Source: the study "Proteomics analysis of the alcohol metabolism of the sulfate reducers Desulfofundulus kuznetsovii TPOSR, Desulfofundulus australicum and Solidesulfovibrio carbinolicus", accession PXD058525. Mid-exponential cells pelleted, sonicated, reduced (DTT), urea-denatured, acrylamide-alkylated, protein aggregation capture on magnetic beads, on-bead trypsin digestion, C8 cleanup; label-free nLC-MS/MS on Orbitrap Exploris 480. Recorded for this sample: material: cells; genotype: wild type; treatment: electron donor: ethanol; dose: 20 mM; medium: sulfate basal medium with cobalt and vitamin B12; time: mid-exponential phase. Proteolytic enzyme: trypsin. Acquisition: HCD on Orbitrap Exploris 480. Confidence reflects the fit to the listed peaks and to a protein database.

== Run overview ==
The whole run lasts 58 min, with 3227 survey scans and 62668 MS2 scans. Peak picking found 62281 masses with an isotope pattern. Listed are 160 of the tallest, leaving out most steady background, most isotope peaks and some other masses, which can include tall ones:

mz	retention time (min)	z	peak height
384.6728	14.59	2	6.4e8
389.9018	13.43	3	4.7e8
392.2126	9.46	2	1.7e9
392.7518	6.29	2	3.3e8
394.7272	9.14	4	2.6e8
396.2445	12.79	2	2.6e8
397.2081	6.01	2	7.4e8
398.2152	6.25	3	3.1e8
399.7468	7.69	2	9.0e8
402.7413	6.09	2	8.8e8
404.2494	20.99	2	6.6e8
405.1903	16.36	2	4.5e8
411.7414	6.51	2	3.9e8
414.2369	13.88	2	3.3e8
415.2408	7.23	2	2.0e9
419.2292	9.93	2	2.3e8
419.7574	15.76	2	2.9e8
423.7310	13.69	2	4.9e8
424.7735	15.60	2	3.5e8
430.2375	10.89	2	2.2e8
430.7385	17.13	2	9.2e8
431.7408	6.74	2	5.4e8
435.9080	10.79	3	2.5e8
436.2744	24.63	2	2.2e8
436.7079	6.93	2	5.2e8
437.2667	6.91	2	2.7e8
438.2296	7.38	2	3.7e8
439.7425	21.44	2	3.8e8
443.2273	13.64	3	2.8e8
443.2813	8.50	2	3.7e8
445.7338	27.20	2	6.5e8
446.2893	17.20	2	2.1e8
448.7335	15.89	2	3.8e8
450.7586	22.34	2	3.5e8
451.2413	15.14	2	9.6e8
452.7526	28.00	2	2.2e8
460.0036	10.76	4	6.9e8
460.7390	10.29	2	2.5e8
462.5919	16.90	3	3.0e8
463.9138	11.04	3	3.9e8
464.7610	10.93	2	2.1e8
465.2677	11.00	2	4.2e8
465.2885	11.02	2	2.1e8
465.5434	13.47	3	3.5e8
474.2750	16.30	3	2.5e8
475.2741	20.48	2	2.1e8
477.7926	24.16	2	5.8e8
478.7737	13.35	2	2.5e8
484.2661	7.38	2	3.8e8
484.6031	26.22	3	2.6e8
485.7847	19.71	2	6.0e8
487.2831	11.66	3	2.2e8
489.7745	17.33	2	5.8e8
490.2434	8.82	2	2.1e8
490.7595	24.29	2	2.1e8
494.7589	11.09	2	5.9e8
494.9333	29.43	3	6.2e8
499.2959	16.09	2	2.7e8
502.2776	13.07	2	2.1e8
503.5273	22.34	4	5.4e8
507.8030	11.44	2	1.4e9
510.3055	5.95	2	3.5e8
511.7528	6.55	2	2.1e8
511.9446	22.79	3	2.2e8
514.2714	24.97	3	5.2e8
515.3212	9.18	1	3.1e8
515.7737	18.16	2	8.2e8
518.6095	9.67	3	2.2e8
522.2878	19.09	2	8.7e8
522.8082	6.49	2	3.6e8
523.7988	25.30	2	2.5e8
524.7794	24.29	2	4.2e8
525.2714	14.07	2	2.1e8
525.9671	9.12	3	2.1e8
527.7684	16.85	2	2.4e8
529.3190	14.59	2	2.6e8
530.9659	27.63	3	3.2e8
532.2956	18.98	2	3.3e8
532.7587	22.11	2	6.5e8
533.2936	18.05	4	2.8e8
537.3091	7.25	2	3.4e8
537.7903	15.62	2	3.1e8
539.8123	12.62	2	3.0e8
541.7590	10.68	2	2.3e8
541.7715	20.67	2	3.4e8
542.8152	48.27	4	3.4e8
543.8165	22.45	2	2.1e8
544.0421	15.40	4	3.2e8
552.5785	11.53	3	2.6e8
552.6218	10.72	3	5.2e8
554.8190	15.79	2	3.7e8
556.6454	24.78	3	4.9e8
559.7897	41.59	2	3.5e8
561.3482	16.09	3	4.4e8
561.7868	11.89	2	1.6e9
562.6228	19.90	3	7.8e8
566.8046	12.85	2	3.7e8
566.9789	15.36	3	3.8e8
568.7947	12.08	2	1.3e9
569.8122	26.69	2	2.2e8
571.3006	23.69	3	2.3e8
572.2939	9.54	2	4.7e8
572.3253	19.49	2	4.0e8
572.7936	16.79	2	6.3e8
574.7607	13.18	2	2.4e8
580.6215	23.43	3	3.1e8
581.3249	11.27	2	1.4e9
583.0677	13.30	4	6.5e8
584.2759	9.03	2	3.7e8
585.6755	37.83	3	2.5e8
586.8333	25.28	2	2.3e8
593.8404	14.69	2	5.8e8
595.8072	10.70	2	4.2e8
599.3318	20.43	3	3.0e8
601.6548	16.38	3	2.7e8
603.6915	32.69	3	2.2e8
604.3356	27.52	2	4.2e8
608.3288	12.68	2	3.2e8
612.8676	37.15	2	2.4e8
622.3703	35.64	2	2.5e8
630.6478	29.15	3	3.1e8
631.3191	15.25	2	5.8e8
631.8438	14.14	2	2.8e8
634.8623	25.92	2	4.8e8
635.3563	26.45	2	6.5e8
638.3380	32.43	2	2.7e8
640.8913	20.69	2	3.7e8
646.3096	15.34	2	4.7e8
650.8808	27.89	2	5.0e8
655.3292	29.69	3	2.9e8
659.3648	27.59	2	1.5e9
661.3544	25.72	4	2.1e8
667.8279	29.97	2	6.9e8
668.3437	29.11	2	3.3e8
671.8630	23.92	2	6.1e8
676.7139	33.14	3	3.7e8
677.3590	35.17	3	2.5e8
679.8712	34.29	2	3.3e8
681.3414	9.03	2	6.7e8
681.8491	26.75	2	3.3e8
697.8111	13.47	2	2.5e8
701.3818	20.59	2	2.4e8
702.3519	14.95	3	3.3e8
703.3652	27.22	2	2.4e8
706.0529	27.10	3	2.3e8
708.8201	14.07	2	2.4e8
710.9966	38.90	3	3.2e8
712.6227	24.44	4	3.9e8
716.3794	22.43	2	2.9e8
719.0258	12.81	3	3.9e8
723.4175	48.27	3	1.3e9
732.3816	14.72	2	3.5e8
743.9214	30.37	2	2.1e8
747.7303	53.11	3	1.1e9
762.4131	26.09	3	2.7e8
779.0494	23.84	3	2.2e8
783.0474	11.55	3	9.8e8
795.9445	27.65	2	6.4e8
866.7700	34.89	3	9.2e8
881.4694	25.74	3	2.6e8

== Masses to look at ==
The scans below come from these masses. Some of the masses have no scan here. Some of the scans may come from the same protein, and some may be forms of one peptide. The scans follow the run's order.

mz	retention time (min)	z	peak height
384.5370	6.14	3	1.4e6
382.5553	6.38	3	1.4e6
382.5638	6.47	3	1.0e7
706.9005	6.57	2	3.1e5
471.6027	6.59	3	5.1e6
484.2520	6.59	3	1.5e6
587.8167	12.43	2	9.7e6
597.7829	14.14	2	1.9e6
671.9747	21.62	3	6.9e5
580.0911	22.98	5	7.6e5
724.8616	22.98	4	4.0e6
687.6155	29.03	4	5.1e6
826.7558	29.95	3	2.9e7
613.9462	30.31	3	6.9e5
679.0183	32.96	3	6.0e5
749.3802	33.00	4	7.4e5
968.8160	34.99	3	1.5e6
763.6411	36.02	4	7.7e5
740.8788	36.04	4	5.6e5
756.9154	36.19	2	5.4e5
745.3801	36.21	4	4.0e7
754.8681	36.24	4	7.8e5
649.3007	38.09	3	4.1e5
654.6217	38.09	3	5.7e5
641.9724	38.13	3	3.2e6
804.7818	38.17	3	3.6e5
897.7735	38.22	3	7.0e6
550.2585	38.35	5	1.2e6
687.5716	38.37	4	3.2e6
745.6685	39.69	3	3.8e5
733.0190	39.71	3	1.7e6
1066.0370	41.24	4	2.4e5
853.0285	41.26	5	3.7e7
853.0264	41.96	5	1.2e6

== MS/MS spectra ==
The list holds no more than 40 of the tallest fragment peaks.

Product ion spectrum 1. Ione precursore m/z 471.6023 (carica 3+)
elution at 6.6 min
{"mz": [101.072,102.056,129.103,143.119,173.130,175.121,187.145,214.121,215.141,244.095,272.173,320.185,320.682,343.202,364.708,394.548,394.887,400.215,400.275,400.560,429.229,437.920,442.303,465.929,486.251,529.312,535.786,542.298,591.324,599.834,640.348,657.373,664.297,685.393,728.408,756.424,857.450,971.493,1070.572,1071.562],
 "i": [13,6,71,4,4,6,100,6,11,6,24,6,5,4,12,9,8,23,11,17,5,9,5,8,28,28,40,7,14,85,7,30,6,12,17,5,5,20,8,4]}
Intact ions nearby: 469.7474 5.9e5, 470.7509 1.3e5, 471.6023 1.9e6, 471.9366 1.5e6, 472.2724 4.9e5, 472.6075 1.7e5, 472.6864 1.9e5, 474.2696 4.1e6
Peak labels: imm Q 101.072; imm E 102.056; y1 175.121; a2 187.145; internal VN 214.121; b2 215.141; internal NE 244.095; y2 272.173; y5-18(2+) 320.185; b6(2+) 343.202; y6(2+) 364.708; y3 400.275; y7(2+) 429.229; y11(3+) 437.920; b4 442.303; precursor-17(3+) 465.929; y8(2+) 486.251; y4 529.312; y9(2+) 535.786; y10-17(2+) 591.324; y10(2+) 599.834; y5-17 640.348; y5 657.373; b6 685.393; y6 728.408; b7 756.424; y7 857.450; y8 971.493; y9 1070.572
Rank 1: TLKVNEAQEKPR (99%)

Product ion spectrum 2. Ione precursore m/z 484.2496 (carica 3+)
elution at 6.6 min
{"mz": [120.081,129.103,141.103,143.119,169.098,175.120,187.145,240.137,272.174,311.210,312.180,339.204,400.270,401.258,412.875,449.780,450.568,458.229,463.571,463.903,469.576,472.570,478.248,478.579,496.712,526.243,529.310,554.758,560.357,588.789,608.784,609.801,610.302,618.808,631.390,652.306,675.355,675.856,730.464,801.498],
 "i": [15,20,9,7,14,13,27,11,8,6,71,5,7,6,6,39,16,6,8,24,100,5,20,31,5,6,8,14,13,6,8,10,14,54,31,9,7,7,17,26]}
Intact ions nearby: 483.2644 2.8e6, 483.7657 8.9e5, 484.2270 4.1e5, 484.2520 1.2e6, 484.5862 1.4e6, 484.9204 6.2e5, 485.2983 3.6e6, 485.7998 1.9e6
Against scan 1, this peptide measures about 37.94 Da heavier. Recurring here: that scan's y1, y2, y3 and y4. Shifted by that mass, divided by the ion's charge: that scan's y9(2+) to 554.758, y10(2+) to 618.808, y11(3+) to 450.568.
Peak labels: y1 175.120; a2 187.145; y2 272.174; y3 400.270; y10(3+) 412.875; y11(3+) 450.568; precursor-18(3+) 478.248; precursor-17(3+) 478.579; y8-17(2+) 496.712; b9(2+) 526.243; y4 529.310; y9(2+) 554.758; y10-18(2+) 609.801; y10-17(2+) 610.302; y10(2+) 618.808; y11(2+) 675.355; y11(2+) isotope 675.856
Rank 1: TLKVNEAQEKPR with a calcium ion in place of two protons (+37.947 Da) (unlocalised) (90%)

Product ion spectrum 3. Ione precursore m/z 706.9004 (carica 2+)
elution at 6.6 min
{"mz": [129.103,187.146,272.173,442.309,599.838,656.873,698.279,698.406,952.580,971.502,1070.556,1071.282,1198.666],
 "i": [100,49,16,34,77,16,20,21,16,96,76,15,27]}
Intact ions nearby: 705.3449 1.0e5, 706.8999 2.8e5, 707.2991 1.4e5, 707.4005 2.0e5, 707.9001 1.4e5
Same neutral mass as scan 1, in a different charge state and at about the same time. Recurring here: scan 1's b4, y2, y8, y9 and y10(2+).
Peak labels: a2 187.146; y2 272.173; b4 442.309; y10(2+) 599.838; y8 971.502; y9 1070.556; y10 1198.666
Rank 1: TLKVNEAQEKPR (90%)

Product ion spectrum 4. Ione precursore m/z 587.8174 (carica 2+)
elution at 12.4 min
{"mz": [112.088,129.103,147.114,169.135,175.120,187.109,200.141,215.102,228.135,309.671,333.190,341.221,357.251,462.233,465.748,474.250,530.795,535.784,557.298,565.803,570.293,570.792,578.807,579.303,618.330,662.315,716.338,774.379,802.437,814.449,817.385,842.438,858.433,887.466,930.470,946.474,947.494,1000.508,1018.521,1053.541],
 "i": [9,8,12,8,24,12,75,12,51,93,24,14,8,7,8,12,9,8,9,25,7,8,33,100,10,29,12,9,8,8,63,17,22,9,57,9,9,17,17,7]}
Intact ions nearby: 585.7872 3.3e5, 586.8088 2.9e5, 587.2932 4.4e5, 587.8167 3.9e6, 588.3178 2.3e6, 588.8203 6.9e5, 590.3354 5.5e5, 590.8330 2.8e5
Peak labels: imm R-17 112.088; y1 175.120; a2 200.141; b2 228.135; y5(2+) 309.671; y3 333.190; b3 341.221; y4 462.233; y8(2+) 474.250; y9(2+) 530.795; b5 557.298; precursor-18(2+) 578.807; precursor-17(2+) 579.303; y5 618.330; y6-17 716.338; a7 814.449; y7-17 817.385; b7 842.438; y8-17 930.470; y8 947.494; b9 1000.508
Rank 1: NLITDRETGR (99%)

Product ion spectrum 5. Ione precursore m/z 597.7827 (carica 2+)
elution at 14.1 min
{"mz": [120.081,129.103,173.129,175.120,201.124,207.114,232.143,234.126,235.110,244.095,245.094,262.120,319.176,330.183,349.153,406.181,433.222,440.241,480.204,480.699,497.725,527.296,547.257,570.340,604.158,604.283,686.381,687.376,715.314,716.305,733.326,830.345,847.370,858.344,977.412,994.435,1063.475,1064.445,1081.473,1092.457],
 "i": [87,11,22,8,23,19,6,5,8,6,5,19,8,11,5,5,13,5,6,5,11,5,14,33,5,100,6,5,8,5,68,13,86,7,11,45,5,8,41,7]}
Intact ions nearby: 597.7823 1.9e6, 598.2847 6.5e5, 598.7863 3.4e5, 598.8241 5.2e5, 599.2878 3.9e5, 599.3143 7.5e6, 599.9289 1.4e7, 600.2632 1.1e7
Peak labels: imm F 120.081; a2 173.129; y1 175.120; b2 201.124; internal SF-28 207.114; y2 232.143; internal FN-28 234.126; internal SF 235.110; internal NE 244.095; internal FN 262.120; y3 319.176; b3-18 330.183; internal SFN 349.153; y4 433.222; y9(2+) 497.725; y5 547.257; y6 604.283; y7-18 715.314; y7-17 716.305; y7 733.326; y8-17 830.345; y8 847.370; y9-17 977.412; y9 994.435; y10-18 1063.475; y10-17 1064.445; y10 1081.473
Rank 1: LSFNEGNNSGR (99%)

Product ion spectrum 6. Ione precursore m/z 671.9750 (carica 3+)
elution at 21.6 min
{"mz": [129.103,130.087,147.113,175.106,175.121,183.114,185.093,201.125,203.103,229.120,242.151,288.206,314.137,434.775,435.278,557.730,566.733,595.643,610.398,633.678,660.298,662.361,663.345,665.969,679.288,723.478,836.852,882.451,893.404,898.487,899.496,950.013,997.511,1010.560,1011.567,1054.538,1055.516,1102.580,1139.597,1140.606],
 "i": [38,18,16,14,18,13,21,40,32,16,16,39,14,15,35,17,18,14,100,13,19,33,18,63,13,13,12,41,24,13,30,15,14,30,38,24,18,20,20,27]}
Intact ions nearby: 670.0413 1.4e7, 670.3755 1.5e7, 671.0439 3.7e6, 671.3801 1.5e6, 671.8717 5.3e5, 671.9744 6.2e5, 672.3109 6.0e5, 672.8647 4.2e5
Peak labels: y1 175.121; a2 201.125; b2 229.120; b10-18(2+) 557.730; b10(2+) 566.733; y11(2+) 660.298; precursor-18(3+) 665.969; y14(2+) 836.852; y7 882.451; y15(2+) 893.404
Rank 1: EVLTVDNHADGPYVYQR with a calcium ion in place of two protons (+37.947 Da); the site is not settled (35%)

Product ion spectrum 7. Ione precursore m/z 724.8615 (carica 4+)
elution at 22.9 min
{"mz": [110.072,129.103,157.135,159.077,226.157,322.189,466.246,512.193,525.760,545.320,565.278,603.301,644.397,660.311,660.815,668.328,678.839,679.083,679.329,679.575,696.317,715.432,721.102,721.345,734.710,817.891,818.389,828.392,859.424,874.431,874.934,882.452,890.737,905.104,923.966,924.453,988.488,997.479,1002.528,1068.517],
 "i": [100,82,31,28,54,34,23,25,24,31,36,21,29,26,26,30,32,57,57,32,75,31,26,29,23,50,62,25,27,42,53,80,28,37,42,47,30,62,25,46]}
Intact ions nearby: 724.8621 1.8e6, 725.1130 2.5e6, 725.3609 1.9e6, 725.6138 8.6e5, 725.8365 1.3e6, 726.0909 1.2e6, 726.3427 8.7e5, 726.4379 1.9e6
Peak labels: imm H 110.072; a2 157.135; internal PK 226.157; b3 322.189; y3 466.246; b10(2+) 525.760; b6 565.278; y10(2+) 603.301; y11(2+) 660.311; y11(2+) isotope 660.815; a7 668.328; b7 696.317; y14(2+) 817.891; y14(2+) isotope 818.389; y15(2+) 874.431; y15(2+) isotope 874.934; y7 882.452; y16(2+) 923.966; y17(2+) 988.488; y8 997.479; y9 1068.517
Rank 1: ALHDAGMPKEVLTVDNHADGPYVYQR (90%)

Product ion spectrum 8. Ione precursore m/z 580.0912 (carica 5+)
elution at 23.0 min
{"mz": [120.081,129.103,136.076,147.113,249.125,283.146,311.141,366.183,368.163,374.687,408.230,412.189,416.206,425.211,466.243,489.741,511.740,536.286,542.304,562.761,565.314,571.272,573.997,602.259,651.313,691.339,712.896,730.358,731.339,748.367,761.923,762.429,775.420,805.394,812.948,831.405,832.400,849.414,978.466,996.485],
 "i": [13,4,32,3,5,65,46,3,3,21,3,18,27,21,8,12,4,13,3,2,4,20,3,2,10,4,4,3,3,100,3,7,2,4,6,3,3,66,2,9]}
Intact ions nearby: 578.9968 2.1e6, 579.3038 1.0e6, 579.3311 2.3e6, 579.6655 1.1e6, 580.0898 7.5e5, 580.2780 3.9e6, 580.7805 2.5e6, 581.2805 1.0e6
Peak labels: imm Y 136.076; y3 466.243; y4 565.314; y11-18(2+) 651.313; b20(3+) 691.339
Rank 1: ALHDAGMPKEVLTVDNHADGPYVYQR (60%)
Looks chimeric with: YFTPDGANFK (2+), giving y1 147.113; b2 311.141; b3 412.189; y5 536.286; y7 748.367; y8 849.414; y9 996.485

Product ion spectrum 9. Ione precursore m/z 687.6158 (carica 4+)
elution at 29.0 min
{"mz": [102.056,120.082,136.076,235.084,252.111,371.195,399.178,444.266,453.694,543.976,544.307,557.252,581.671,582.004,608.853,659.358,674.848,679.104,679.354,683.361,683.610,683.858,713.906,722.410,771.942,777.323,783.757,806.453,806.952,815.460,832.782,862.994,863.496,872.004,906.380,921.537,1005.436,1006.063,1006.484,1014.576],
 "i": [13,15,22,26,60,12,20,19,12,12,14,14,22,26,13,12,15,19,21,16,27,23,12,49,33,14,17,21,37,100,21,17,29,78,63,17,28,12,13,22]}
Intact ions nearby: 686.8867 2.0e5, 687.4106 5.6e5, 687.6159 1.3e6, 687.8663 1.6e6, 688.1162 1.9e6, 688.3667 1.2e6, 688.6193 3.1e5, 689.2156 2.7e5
Peak labels: imm E 102.056; imm F 120.082; imm Y 136.076; b2-17 235.084; b2 252.111; b3 399.178; y7(2+) 444.266; b8(2+) 453.694; y14(3+) 543.976; y14(3+) isotope 544.307; b5 557.252; y15(3+) 581.671; y15(3+) isotope 582.004; y10(2+) 608.853; precursor-17(4+) 683.361; precursor-17(4+) isotope 683.610; precursor-17(4+) 2nd isotope 683.858; y12-17(2+) 713.906; y12(2+) 722.410; y13(2+) 771.942; y21(3+) 783.757; y14-18(2+) 806.453; y14-17(2+) 806.952; y14(2+) 815.460; y22(3+) 832.782; y15-18(2+) 862.994; y15-17(2+) 863.496; y15(2+) 872.004; b8 906.380; y16(2+) 921.537; b9 1005.436; y18-17(2+) 1006.063; y18(2+) 1014.576
Rank 1: NHFASYGEVLSVNLITDRETGRLR (99%)

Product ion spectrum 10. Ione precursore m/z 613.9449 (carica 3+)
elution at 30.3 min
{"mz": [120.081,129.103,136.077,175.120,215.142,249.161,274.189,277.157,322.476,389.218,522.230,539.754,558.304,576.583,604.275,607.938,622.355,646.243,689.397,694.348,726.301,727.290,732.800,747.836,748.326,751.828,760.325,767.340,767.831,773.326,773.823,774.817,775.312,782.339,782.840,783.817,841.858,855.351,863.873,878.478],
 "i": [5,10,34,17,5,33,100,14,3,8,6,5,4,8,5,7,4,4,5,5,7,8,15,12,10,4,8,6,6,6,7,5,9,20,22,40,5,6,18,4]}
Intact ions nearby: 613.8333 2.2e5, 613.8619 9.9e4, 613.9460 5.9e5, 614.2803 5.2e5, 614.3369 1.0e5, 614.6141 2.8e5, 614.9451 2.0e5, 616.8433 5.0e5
Peak labels: imm F 120.081; imm Y 136.077; y1 175.120; a2 249.161; y2 274.189; b2 277.157; y3 389.218; precursor-18(3+) 607.938; y13(2+) 732.800; y14-18(2+) 773.326; y14-17(2+) 773.823; y14(2+) 782.339; y14(2+) isotope 782.840; y15-17(2+) 855.351; y15(2+) 863.873
Rank 1: LYVGNLSFSSTEDDVR and a calcium ion in place of two protons (+37.947 Da), position not fixed by the fragments (40%)

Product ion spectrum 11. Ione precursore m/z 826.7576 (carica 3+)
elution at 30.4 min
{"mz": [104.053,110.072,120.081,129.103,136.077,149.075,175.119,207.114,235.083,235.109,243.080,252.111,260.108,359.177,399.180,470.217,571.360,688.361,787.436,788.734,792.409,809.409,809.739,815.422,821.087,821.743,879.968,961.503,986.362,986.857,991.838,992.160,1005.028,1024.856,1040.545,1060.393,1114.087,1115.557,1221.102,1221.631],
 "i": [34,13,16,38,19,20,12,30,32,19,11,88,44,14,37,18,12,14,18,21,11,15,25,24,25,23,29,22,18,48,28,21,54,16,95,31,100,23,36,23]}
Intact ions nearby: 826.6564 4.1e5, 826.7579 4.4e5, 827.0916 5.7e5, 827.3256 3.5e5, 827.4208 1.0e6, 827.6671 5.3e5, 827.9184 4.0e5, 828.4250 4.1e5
Relative to scan 9, this peptide measures about 269.18 Da lighter. Recurring here: scan 9's b2 and b3. Moved by the same mass, divided by the ion's charge: scan 9's y18(2+) to 879.968 (y16(2+) here).
Peak labels: imm H 110.072; imm F 120.081; imm Y 136.077; y1 175.119; b2-17 235.083; b2 252.111; b3 399.180; b4 470.217; precursor-17(3+) 821.087; y16(2+) 879.968; y17(2+) 961.503; y18(2+) 1005.028; y19(2+) 1040.545; y20(2+) 1114.087; b20-17(2+) 1115.557
Rank 1: NHFASYGEVLSVNLITDRETGR (90%)

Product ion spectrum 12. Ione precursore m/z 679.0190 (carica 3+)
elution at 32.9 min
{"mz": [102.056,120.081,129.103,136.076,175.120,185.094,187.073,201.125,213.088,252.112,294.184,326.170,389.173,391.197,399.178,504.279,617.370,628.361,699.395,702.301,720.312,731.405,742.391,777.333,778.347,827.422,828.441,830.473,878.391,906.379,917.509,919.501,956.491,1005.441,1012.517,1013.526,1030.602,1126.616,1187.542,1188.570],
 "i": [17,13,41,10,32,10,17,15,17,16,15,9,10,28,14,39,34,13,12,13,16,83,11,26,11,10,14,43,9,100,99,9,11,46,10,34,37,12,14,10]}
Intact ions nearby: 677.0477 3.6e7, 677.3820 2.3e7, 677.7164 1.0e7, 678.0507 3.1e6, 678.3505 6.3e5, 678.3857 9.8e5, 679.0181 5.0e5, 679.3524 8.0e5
Relative to scan 11, the neutral mass is about 443.22 Da lighter. Shared peaks include that scan's b2, b3 and y1.
Peak labels: imm E 102.056; imm F 120.081; imm Y 136.076; y1 175.120; internal GE 187.073; internal LS 201.125; b2 252.112; b7(2+) 389.173; y3 391.197; b3 399.178; y4 504.279; y5 617.370; b6-18 702.301; b6 720.312; y6 731.405; b7 777.333; y7 830.473; b8 906.379; y8 917.509; b9 1005.441; y9 1030.602; b11-18 1187.542
Rank 1: NHFASYGEVLSVNLITDR (99%)

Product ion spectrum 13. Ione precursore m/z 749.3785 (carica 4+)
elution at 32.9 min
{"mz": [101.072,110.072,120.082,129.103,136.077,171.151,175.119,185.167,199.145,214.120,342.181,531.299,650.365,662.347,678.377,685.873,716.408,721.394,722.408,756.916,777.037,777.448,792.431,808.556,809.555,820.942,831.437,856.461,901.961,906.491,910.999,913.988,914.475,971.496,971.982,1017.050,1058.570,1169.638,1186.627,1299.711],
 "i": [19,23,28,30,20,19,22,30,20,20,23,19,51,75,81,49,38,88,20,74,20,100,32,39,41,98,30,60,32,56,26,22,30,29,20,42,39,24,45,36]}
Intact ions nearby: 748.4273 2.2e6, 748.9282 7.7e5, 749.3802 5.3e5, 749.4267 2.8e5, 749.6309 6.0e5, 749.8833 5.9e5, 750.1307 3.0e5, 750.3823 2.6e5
Peak labels: imm Q 101.072; imm F 120.082; y1 175.119; internal AAA 214.120; b5 531.299; y12(2+) 650.365; b6 678.377; y13(2+) 685.873; y7 716.408; y14(2+) 721.394; y15(2+) 756.916; b7 777.448; y16(2+) 792.431; y17(2+) 820.942; y8 831.437; y18(2+) 856.461; b8 906.491; y19(2+) 913.988; y20(2+) 971.496; y10 1058.570; y11 1186.627; y12 1299.711
Rank 1: LRGFGFVEM(ox)DDAGAAAAIQNLDGKELGGR (99%)

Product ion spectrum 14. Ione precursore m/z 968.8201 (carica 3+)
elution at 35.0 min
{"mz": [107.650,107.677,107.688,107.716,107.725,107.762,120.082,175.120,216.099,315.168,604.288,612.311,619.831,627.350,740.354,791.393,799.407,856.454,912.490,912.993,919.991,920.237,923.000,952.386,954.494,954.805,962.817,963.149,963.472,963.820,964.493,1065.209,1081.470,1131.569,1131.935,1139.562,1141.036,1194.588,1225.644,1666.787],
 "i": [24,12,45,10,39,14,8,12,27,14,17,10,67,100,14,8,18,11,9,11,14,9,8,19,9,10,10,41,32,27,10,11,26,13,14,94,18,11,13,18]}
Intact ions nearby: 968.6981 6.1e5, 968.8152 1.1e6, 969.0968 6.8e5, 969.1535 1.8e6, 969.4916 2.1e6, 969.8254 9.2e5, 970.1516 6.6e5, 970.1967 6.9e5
Relative to scan 5, the neutral mass is about 1709.89 Da heavier. Shared peaks include that scan's y1, y6 and y10.
Peak labels: imm F 120.082; y1 175.120; y6 604.288; internal PTRAAD 612.311; b11(2+) 619.831; b5 627.350; b14(2+) 799.407; b16(2+) 912.490; b16(2+) isotope 912.993; precursor-18(3+) 962.817; precursor-17(3+) 963.149; y10 1081.470; y21(2+) 1139.562; y15 1666.787
Rank 1: LLREDPTRAADVMELLSFNEGNNSGR (60%)

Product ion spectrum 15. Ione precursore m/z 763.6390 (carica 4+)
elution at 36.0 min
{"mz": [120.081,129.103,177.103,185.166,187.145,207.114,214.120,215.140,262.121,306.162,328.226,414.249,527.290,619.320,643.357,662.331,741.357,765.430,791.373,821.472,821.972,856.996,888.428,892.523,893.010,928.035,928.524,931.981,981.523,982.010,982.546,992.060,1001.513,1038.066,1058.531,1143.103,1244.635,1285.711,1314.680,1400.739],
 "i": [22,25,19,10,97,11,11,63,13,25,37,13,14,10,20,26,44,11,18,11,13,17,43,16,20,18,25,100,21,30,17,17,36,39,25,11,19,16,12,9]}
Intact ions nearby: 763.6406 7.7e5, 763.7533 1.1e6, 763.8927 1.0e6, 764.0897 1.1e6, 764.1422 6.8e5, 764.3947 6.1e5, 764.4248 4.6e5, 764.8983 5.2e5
Peak labels: imm F 120.081; y1-18 129.103; a2 177.103; b3 262.121; y15(2+) 821.472; y15(2+) isotope 821.972; y16(2+) 856.996; y17(2+) 892.523; y18(2+) 928.035; y20(2+) 992.060
Rank 1: GFGFVEMDDAGAAAAIQNLDGKELGGRTLK (60%)
Looks chimeric with: NVAELLFPDDPAAR (2+), giving b2 214.120; y4 414.249; b5 527.290; y7 741.357; y8 888.428; y9 1001.513; y12 1314.680

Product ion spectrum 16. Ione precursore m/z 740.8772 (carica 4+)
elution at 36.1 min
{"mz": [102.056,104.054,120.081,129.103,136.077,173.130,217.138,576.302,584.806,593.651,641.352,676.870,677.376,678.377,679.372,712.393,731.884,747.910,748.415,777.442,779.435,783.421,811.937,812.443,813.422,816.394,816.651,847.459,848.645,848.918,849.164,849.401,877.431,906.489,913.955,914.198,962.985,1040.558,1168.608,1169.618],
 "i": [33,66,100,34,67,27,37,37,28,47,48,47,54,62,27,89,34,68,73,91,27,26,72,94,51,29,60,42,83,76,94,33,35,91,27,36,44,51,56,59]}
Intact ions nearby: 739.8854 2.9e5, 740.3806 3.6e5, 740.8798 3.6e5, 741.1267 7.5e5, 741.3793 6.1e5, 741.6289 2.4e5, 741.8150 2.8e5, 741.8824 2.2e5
Peak labels: imm E 102.056; imm M 104.054; imm F 120.081; y11-17(2+) 576.302; y11(2+) 584.806; y12(2+) 641.352; y13(2+) 676.870; y13(2+) isotope 677.376; b6 678.377; y14(2+) 712.393; y15(2+) 747.910; y15(2+) isotope 748.415; b7 777.442; y16(2+) 783.421; y17(2+) 811.937; y17(2+) isotope 812.443; y8 813.422; y18(2+) 847.459; b8 906.489; y10 1040.558; y11 1168.608; y11 isotope 1169.618
Rank 1: LRGFGFVEMDDAGAAAAIQNLD(-h2o)GKELGGR (25%); LRGFGFVEMDDAGAAAAIQNLDGKE(-h2o)LGGR (10%)

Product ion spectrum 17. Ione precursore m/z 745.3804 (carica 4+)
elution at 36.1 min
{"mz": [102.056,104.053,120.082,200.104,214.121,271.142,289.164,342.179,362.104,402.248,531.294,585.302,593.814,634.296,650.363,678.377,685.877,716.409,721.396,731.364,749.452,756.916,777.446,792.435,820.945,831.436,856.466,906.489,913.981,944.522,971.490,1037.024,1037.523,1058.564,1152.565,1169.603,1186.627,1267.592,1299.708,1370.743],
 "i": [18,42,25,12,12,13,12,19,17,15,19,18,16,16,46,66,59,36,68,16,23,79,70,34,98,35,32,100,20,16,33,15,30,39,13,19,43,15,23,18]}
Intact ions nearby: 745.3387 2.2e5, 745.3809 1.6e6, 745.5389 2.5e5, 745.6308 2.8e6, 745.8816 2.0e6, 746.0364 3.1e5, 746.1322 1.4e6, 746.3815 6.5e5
Compared with scan 13, this peptide measures about 15.99 Da lighter. Shared peaks include scan 13's y13(2+), y14(2+), y15(2+), y16(2+), y17(2+), y18(2+), y19(2+) and y20(2+).
Peak labels: imm E 102.056; imm M 104.053; imm F 120.082; internal AGA 200.104; internal AAA 214.121; internal AGAA 271.142; y3 289.164; internal MDD 362.104; y4 402.248; y5 531.294; y11-17(2+) 585.302; y11(2+) 593.814; b11(2+) 634.296; y12(2+) 650.363; b6 678.377; y13(2+) 685.877; y7 716.409; y14(2+) 721.396; a7 749.452; y15(2+) 756.916; b7 777.446; y16(2+) 792.435; y17(2+) 820.945; y8 831.436; y18(2+) 856.466; b8 906.489; y19(2+) 913.981; y9 944.522; y20(2+) 971.490; b9 1037.523; y10 1058.564; b10 1152.565; y11-17 1169.603; y11 1186.627; b11 1267.592; y12 1299.708; y13 1370.743
Rank 1: LRGFGFVEMDDAGAAAAIQNLDGKELGGR (99%)

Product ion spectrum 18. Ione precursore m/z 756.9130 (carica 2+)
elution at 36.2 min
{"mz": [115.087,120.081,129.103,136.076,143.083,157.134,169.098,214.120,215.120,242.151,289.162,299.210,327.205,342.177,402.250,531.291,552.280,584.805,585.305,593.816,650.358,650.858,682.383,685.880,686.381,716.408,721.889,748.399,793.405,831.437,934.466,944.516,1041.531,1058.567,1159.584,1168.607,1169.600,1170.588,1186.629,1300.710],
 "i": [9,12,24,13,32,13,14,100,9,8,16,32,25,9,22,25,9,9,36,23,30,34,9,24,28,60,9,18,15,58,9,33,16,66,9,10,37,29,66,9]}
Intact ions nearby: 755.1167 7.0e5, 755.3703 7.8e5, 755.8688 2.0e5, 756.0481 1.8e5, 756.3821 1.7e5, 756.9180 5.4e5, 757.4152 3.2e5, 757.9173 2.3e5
Relative to scan 17, this peptide measures about 1465.68 Da lighter. The two peak together, so the shorter may have broken off the longer in the ion source. Shared peaks include scan 17's y7, y8, y9, y10, y11, y11(2+), y12(2+) and y13(2+).
Peak labels: a2 115.087; b2 143.083; b3 214.120; internal IQ 242.151; y3 289.162; a4 299.210; b4 327.205; y4 402.250; y5 531.291; b6-17 552.280; y11-18(2+) 584.805; y11-17(2+) 585.305; y11(2+) 593.816; y12(2+) 650.358; y12(2+) isotope 650.858; b7 682.383; y13(2+) 685.880; y13(2+) isotope 686.381; y7 716.408; precursor-17(2+) 748.399; y8 831.437; y9 944.516; y10-17 1041.531; y10 1058.567; y11-18 1168.607; y11-17 1169.600; y11 1186.629
Rank 1: AAAIQNLDGKELGGR (99%)

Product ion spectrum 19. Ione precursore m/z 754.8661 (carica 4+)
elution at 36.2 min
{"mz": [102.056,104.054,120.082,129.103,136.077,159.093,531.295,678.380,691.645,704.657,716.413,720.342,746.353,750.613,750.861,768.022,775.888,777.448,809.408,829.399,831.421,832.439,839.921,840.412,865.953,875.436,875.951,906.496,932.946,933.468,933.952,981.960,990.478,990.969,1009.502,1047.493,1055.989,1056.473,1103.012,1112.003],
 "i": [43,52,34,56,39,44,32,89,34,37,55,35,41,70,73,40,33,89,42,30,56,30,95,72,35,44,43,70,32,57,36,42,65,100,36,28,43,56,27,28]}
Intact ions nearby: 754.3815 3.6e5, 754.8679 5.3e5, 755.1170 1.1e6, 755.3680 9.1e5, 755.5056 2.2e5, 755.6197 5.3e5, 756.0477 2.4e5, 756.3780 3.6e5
Peak labels: imm E 102.056; imm M 104.054; imm F 120.082; y5 531.295; b6 678.380; y7 716.413; precursor-17(4+) 750.613; precursor-17(4+) isotope 750.861; y15(2+) 775.888; b7 777.448; b24(3+) 829.399; y17-17(2+) 831.421; y17(2+) 839.921; b17(2+) 840.412; y18(2+) 875.436; b8 906.496; y19(2+) 932.946; y20-17(2+) 981.960; y20(2+) 990.478; b20-17(2+) 1009.502; y21-17(2+) 1047.493; y21(2+) 1055.989; y22-17(2+) 1112.003
Rank 1: LRGFGFVEMDDAGAAAAIQNLDGKELGGR and a calcium ion in place of two protons (+37.947 Da), position not fixed by the fragments (40%)

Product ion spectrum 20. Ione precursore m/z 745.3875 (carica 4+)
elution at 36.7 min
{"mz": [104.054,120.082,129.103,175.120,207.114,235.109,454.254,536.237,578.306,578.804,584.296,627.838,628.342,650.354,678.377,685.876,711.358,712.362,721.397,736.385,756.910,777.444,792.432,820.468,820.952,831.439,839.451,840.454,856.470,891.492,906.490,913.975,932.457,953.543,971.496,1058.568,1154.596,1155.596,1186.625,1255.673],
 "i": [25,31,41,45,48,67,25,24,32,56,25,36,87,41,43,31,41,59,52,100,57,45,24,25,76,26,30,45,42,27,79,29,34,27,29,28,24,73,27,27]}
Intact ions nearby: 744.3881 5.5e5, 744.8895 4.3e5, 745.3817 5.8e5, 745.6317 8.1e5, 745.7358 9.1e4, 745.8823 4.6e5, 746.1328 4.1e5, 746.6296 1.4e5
Same precursor as scan 17. Shared peaks include scan 17's y13(2+), y14(2+), y15(2+), y16(2+), y17(2+), y18(2+), y19(2+) and y20(2+).
Peak labels: imm M 104.054; imm F 120.082; y1 175.120; y12(2+) 650.354; b6 678.377; y13(2+) 685.876; y14(2+) 721.397; y15(2+) 756.910; b7 777.444; y16(2+) 792.432; y17(2+) 820.952; y8 831.439; y18(2+) 856.470; b8 906.490; y19(2+) 913.975; y20(2+) 971.496; y10 1058.568; y11 1186.625
Rank 1: LRGFGFVEMDDAGAAAAIQNLDGKELGGR (90%)

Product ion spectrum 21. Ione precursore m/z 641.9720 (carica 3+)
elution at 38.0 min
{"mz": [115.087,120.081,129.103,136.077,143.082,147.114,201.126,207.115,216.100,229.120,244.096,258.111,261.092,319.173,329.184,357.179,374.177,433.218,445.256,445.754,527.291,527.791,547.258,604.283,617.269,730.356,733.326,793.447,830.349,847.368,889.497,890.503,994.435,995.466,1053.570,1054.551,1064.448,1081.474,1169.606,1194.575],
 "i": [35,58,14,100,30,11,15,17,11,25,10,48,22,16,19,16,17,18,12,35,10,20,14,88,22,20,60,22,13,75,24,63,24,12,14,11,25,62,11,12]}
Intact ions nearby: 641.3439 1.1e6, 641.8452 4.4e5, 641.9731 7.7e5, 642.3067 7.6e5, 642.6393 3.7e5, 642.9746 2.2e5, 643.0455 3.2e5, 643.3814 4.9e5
Compared with scan 5, this peptide measures about 729.34 Da heavier. Recurring here: scan 5's y3, y4, y5, y6, y7, y8, y9 and y10.
Peak labels: a2 115.087; imm F 120.081; b2 143.082; internal LS 201.126; internal NE-28 216.100; internal NE 244.096; b3 258.111; internal ME 261.092; y3 319.173; a4 329.184; b4 357.179; internal MEL 374.177; y4 433.218; y5 547.258; y6 604.283; b6 617.269; b7 730.356; y7 733.326; y8-17 830.349; y8 847.368; y9 994.435; y10-17 1064.448; y10 1081.474; y11 1194.575
Rank 1: AADVMELLSFNEGNNSGR (99%)

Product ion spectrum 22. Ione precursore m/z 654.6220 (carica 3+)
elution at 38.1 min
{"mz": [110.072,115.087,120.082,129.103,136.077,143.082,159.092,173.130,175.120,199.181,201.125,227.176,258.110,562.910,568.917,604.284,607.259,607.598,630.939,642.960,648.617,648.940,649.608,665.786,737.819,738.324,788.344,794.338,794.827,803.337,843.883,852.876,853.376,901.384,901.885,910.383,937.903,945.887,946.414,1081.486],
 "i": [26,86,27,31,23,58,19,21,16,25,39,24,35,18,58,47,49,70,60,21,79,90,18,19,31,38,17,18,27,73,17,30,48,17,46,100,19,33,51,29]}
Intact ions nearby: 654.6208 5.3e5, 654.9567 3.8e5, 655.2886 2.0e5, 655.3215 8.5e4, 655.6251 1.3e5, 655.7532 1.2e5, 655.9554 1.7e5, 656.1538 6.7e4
Peak labels: a2 115.087; imm F 120.082; b2 143.082; internal LS-28 173.130; y1 175.120; internal LL-28 199.181; internal LS 201.125; internal LL 227.176; b3 258.110; y15(3+) 568.917; y6 604.284; y16(3+) 607.259; y16(3+) isotope 607.598; y17(3+) 630.939; precursor-18(3+) 648.617; precursor-17(3+) 648.940; y13(2+) 737.819; y13(2+) isotope 738.324; y14-18(2+) 794.338; y14-17(2+) 794.827; y14(2+) 803.337; y15(2+) 852.876; y15(2+) isotope 853.376; y16-18(2+) 901.384; y16-17(2+) 901.885; y16(2+) 910.383; y10 1081.486
Rank 1: AADVMELLSFNEGNNSGR, carrying a calcium ion in place of two protons (+37.947 Da) at an undetermined site (40%)

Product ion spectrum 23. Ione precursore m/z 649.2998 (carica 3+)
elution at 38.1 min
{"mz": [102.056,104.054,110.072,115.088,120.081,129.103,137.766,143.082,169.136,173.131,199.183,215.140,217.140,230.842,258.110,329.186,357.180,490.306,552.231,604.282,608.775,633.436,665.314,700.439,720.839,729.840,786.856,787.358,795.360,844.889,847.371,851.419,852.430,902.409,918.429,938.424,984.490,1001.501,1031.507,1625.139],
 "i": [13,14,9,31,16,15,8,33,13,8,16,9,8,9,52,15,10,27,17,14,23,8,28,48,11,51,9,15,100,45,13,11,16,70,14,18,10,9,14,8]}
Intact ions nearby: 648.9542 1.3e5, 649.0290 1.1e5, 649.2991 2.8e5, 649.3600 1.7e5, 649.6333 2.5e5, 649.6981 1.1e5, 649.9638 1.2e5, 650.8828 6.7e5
Peak labels: imm E 102.056; imm M 104.054; a2 115.088; imm F 120.081; b2 143.082; b3 258.110; a4 329.186; b4 357.180; y10(2+) 552.231; y6 604.282; y11(2+) 608.775; y12(2+) 665.314; y13-18(2+) 720.839; y13(2+) 729.840; y14(2+) 795.360; y15(2+) 844.889; y16(2+) 902.409
Rank 1: AADVMELLSFNEGNNSGR and a sodium ion in place of a proton (+21.982 Da), position not fixed by the fragments (40%)

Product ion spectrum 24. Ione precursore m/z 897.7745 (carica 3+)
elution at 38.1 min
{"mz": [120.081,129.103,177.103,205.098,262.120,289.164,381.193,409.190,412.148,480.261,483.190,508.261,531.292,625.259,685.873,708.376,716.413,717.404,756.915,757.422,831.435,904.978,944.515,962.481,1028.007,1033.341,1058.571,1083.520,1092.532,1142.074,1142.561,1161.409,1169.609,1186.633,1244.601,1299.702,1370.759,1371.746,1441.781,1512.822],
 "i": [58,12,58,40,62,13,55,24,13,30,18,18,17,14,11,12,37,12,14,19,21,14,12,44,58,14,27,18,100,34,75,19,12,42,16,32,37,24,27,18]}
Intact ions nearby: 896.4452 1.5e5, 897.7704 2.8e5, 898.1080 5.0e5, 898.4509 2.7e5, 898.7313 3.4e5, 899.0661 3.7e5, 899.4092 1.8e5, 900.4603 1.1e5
Against scan 17, this peptide measures about 287.19 Da lighter. Shared peaks include scan 17's y8, y9, y10, y11, y12, y13, y13(2+) and y15(2+).
Peak labels: imm F 120.081; a2 177.103; b2 205.098; b3 262.120; y3 289.164; a4 381.193; b4 409.190; a5 480.261; b5 508.261; y5 531.292; y13(2+) 685.873; y7 716.413; y15(2+) 756.915; y15(2+) isotope 757.422; y8 831.435; y19(2+) 904.978; y9 944.515; y20(2+) 962.481; y21(2+) 1028.007; y10 1058.571; y22-18(2+) 1083.520; y22(2+) 1092.532; y23(2+) 1142.074; y11-17 1169.609; y11 1186.633; y12 1299.702; y13 1370.759; y14 1441.781; y15 1512.822
Rank 1: GFGFVEMDD(-h2o)AGAAAAIQNLDGKELGGR (75%); GFGFVEMD(-h2o)DAGAAAAIQNLDGKELGGR (10%)

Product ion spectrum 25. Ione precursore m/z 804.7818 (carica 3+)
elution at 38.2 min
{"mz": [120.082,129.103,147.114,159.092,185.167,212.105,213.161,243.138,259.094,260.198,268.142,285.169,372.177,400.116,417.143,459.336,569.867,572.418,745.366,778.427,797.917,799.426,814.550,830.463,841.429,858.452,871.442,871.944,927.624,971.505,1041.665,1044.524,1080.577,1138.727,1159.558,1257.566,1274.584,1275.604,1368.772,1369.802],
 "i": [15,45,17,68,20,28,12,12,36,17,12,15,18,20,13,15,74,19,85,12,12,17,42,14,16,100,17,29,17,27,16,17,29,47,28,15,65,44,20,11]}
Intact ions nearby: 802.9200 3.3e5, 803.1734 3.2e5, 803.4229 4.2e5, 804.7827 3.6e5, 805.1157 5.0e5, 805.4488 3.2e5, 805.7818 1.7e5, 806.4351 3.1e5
Peak labels: imm F 120.082; y1-18 129.103; y1 147.114; imm W 159.092; internal PN 212.105; y2 260.198; b2-17 268.142; b2 285.169; internal WDD 417.143; y4 459.336; y10(2+) 569.867; y5 572.418; b6 745.366; y7 814.550; b7-17 841.429; b7 858.452; y8 927.624; y9 1041.665; b8 1044.524; y10 1138.727; b9 1159.558; b10-17 1257.566; b10 1274.584; y12 1368.772
Rank 1: QRPFSEIWDDPNIELLAKLK (90%)

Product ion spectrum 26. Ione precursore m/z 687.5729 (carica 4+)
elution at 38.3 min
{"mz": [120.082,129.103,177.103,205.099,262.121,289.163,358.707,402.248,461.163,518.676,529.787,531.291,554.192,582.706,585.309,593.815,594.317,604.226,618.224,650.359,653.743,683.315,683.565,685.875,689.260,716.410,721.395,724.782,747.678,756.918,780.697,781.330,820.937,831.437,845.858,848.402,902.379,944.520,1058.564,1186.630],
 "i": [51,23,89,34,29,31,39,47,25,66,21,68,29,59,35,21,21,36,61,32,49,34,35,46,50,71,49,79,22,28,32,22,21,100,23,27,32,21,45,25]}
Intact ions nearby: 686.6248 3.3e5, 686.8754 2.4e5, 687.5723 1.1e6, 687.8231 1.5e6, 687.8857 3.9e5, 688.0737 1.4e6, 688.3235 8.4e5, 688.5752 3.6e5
Relative to scan 17, the neutral mass is about 231.23 Da lighter. Recurring here: that scan's y10, y11, y11(2+), y12(2+), y13(2+), y14(2+), y15(2+) and y17(2+).
Peak labels: imm F 120.082; a2 177.103; b2 205.099; b3 262.121; y3 289.163; y7(2+) 358.707; y4 402.248; y10(2+) 529.787; y5 531.291; y11-17(2+) 585.309; y11(2+) 593.815; y11(2+) isotope 594.317; y12(2+) 650.359; precursor-17(4+) 683.315; precursor-17(4+) isotope 683.565; y13(2+) 685.875; y7 716.410; y14(2+) 721.395; y15(2+) 756.918; y17(2+) 820.937; y8 831.437; y25(3+) 848.402; y9 944.520; y10 1058.564; y11 1186.630
Rank 1: GFGFVEMDDAGAAAAIQNLDGKELGGR with a potassium ion in place of a proton (+37.956 Da); the site is not settled (90%)

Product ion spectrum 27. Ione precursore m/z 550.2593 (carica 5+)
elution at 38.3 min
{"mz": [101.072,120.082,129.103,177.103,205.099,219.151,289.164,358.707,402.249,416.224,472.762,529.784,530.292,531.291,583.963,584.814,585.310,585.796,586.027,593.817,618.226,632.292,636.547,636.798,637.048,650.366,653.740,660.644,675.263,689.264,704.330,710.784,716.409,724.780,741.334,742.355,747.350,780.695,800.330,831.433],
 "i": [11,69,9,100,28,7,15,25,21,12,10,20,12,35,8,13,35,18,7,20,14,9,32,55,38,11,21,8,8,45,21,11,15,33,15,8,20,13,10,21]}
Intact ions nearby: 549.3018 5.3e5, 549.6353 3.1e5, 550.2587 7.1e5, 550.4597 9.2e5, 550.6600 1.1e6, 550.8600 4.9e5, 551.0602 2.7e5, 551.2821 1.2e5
The same neutral mass as scan 26, at another charge and at about the same time. A modification may sit on another residue here, which would move the fragments between the two sites. Recurring here: scan 26's y4, y5, y7, y7(2+), y8, y10(2+), y11(2+) and y12(2+).
Peak labels: imm Q 101.072; imm F 120.082; a2 177.103; b2 205.099; y3 289.164; y7(2+) 358.707; y4 402.249; y8(2+) 416.224; y9(2+) 472.762; y10(2+) 529.784; y5 531.291; y11-18(2+) 584.814; y11-17(2+) 585.310; y11(2+) 593.817; y12(2+) 650.366; y20(3+) 660.644; y21(3+) 704.330; y7 716.409; y22(3+) 747.350; y8 831.433
Rank 1: GFGFVEMDDAGAAAAIQNLDGKELGGR with a potassium ion in place of a proton (+37.956 Da); the site is not settled (90%)

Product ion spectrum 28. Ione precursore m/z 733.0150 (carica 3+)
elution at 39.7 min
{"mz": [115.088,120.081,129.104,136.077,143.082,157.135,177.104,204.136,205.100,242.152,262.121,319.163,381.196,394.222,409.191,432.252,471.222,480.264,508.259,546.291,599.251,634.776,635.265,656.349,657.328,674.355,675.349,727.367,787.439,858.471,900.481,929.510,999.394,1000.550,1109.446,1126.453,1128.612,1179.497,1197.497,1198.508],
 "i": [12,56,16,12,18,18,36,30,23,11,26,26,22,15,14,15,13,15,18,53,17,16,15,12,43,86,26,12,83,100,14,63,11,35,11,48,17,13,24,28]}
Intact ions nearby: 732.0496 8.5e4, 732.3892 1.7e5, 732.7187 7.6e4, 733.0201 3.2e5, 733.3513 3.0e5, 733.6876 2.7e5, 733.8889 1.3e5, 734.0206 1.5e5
Peak labels: internal AA-28 115.088; imm F 120.081; y1-18 129.104; internal AA 143.082; a2 177.104; y2 204.136; b2 205.100; internal IQ 242.152; b3 262.121; y3 319.163; a4 381.196; y7(2+) 394.222; b4 409.191; y4 432.252; internal QNLD 471.222; a5 480.264; b5 508.259; y5 546.291; y6-18 656.349; y6-17 657.328; y6 674.355; y7 787.439; y8 858.471; y9 929.510; y10 1000.550; b11 1126.453; y12 1128.612; b12-18 1179.497; b12 1197.497; b12 isotope 1198.508
Rank 1: GFGFVEMDDAGAAAAIQNLDGK (99%)

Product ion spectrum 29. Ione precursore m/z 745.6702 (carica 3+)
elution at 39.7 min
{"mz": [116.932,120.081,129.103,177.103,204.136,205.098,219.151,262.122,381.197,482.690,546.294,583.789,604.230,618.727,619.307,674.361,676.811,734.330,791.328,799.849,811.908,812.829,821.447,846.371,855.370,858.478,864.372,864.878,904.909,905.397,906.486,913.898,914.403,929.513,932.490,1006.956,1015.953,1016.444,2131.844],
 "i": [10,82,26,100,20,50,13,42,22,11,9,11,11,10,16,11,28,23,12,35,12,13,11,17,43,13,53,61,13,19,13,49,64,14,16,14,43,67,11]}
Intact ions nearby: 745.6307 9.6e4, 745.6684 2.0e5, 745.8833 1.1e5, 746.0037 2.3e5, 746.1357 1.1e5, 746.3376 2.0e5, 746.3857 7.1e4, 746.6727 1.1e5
Peak labels: none
Rank 1: unidentified

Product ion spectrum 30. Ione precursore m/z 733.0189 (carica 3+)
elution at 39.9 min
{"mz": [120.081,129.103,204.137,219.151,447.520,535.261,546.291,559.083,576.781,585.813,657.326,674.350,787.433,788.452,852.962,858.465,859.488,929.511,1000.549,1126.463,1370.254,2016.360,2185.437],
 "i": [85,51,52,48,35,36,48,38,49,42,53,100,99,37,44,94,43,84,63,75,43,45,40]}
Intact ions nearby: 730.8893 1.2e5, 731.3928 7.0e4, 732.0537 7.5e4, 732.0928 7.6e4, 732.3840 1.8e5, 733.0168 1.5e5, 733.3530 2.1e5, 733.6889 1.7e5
Same precursor as scan 28 and at about the same time. Shared peaks include that scan's b11, y2, y5, y6, y7, y8, y9 and y10.
Peak labels: imm F 120.081; y1-18 129.103; y2 204.137; y5 546.291; y6-17 657.326; y6 674.350; y7 787.433; y8 858.465; y9 929.511; y10 1000.549; b11 1126.463
Rank 1: GFGFVEMDDAGAAAAIQNLDGK (90%)

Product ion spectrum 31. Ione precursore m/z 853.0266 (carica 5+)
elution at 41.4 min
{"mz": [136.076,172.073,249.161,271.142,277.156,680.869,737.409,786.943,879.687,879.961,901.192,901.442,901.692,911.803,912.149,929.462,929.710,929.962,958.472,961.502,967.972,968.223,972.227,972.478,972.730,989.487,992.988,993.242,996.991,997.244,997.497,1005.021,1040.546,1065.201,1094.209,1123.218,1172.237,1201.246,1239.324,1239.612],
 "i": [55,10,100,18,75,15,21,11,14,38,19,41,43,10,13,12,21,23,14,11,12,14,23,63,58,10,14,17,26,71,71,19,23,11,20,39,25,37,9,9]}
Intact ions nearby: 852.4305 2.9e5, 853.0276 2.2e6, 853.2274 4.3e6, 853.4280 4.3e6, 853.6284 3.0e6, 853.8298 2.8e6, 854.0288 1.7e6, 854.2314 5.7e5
Compared with scan 11, the neutral mass is about 1782.85 Da heavier. Shared peaks include that scan's y16(2+), y17(2+), y18(2+) and y19(2+).
Peak labels: imm Y 136.076; internal GN 172.073; a2 249.161; internal VGN 271.142; b2 277.156; y12(2+) 680.869; y13(2+) 737.409; y14(2+) 786.943; y16(2+) 879.961; y24(3+) 911.803; y8-18 929.462; y17(2+) 961.502; y18(2+) 1005.021; y19(2+) 1040.546; y28(3+) 1065.201; y29(3+) 1094.209; y30(3+) 1123.218; y31(3+) 1172.237; y32(3+) 1201.246; y22(2+) 1239.612
Rank 1: LYVGNLSFSSTEDDVRNHFASYGEVLSVNLITDRETGR (90%)

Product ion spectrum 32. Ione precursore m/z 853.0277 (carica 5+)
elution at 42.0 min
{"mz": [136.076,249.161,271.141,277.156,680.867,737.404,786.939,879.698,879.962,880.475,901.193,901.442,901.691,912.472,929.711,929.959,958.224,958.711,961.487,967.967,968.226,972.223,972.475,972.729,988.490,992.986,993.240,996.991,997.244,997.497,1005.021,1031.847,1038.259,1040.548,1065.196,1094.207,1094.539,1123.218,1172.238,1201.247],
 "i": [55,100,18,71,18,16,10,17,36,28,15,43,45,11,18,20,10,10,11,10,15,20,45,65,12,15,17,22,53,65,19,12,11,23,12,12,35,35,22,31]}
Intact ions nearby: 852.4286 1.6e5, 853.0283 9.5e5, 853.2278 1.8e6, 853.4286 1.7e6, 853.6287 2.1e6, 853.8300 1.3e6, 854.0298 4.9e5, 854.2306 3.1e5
Same precursor as scan 31. Recurring here: that scan's y17(2+), y18(2+), y19(2+), y28(3+), y29(3+), y30(3+), y31(3+) and y32(3+).
Peak labels: imm Y 136.076; a2 249.161; internal VGN 271.141; b2 277.156; y12(2+) 680.867; y13(2+) 737.404; y14(2+) 786.939; y16(2+) 879.962; y17(2+) 961.487; y26(3+) 988.490; y18(2+) 1005.021; y19(2+) 1040.548; y28(3+) 1065.196; y29(3+) 1094.207; y29(3+) isotope 1094.539; y30(3+) 1123.218; y31(3+) 1172.238; y32(3+) 1201.247
Rank 1: LYVGNLSFSSTEDDVRNHFASYGEVLSVNLITDRETGR (90%)

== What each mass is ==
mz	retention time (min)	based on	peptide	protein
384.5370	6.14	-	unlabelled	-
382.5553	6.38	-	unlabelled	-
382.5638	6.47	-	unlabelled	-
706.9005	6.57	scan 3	TLKVNEAQEKPR	RNA-binding protein (A0A4V0YR51)
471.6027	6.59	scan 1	TLKVNEAQEKPR	RNA-binding protein (A0A4V0YR51)
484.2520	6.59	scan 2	TLKVNEAQEKPR + a calcium ion in place of two protons (+37.947 Da) (site open)	RNA-binding protein (A0A4V0YR51)
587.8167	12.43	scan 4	NLITDRETGR	RNA-binding protein (A0A4V0YR51)
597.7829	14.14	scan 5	LSFNEGNNSGR	ahbC
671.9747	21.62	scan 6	EVLTVDNHADGPYVYQR with a calcium ion in place of two protons (+37.947 Da) (unlocalised) (only a guess)	ahbC, if the peptide is right
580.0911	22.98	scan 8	ALHDAGMPKEVLTVDNHADGPYVYQR (uncertain)	ahbC, if the peptide is right
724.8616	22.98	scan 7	ALHDAGMPKEVLTVDNHADGPYVYQR	ahbC
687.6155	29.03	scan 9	NHFASYGEVLSVNLITDRETGRLR	RNA-binding protein (A0A4V0YR51)
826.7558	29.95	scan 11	NHFASYGEVLSVNLITDRETGR	RNA-binding protein (A0A4V0YR51)
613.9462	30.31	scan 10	LYVGNLSFSSTEDDVR and a calcium ion in place of two protons (+37.947 Da), position not fixed by the fragments (only a guess)	RNA-binding protein (A0A4V0YR51), if the peptide is right
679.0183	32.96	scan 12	NHFASYGEVLSVNLITDR	RNA-binding protein (A0A4V0YR51)
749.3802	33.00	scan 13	LRGFGFVEM(ox)DDAGAAAAIQNLDGKELGGR	RNA-binding protein (A0A4V0YR51)
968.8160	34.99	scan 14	LLREDPTRAADVMELLSFNEGNNSGR (uncertain)	ahbC, if the peptide is right
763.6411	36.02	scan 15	GFGFVEMDDAGAAAAIQNLDGKELGGRTLK (uncertain)	RNA-binding protein (A0A4V0YR51), if the peptide is right
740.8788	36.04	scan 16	LRGFGFVEMDDAGAAAAIQNLD(-h2o)GKELGGR (only a guess)	RNA-binding protein (A0A4V0YR51), if the peptide is right
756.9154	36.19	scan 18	AAAIQNLDGKELGGR	RNA-binding protein (A0A4V0YR51)
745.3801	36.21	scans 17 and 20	LRGFGFVEMDDAGAAAAIQNLDGKELGGR	RNA-binding protein (A0A4V0YR51)
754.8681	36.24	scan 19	LRGFGFVEMDDAGAAAAIQNLDGKELGGR, carrying a calcium ion in place of two protons (+37.947 Da) at an undetermined site (only a guess)	RNA-binding protein (A0A4V0YR51), if the peptide is right
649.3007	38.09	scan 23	AADVMELLSFNEGNNSGR with a sodium ion in place of a proton (+21.982 Da); the site is not settled (only a guess)	ahbC, if the peptide is right
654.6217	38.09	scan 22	AADVMELLSFNEGNNSGR, carrying a calcium ion in place of two protons (+37.947 Da) at an undetermined site (only a guess)	ahbC, if the peptide is right
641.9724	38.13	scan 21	AADVMELLSFNEGNNSGR	ahbC
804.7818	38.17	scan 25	QRPFSEIWDDPNIELLAKLK	ahbC
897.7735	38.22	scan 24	GFGFVEMDD(-h2o)AGAAAAIQNLDGKELGGR (site uncertain)	RNA-binding protein (A0A4V0YR51)
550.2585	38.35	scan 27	GFGFVEMDDAGAAAAIQNLDGKELGGR plus a potassium ion in place of a proton (+37.956 Da), site not determined	RNA-binding protein (A0A4V0YR51)
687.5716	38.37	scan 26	GFGFVEMDDAGAAAAIQNLDGKELGGR plus a potassium ion in place of a proton (+37.956 Da), site not determined	RNA-binding protein (A0A4V0YR51)
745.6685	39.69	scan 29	unlabelled	-
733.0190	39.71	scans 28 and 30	GFGFVEMDDAGAAAAIQNLDGK	RNA-binding protein (A0A4V0YR51)
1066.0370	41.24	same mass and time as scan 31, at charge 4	LYVGNLSFSSTEDDVRNHFASYGEVLSVNLITDRETGR	RNA-binding protein (A0A4V0YR51)
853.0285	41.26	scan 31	LYVGNLSFSSTEDDVRNHFASYGEVLSVNLITDRETGR	RNA-binding protein (A0A4V0YR51)
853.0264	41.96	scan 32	LYVGNLSFSSTEDDVRNHFASYGEVLSVNLITDRETGR	RNA-binding protein (A0A4V0YR51)

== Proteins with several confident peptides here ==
- Scans 1, 2, 3, 4, 9, 11, 12, 13, 17, 18, 20, 24, 26, 27, 28, 30, 31 and 32: 10 peptides of RNA-binding protein (C3Y92_15630, A0A4V0YR51, Solidesulfovibrio carbinolicus). These scans cover residues 5-83 of its 99 residues. Scans 10, 15, 16 and 19 may belong here too.
- Scans 5, 7, 21 and 25: 4 peptides of Pre-heme d1 synthase (ahbC, A0A4V0YR99, Solidesulfovibrio carbinolicus). These scans cover residues 246-271, 280-297 and 324-343 of its 395 residues. Scans 6, 8, 14, 22 and 23 may belong here too.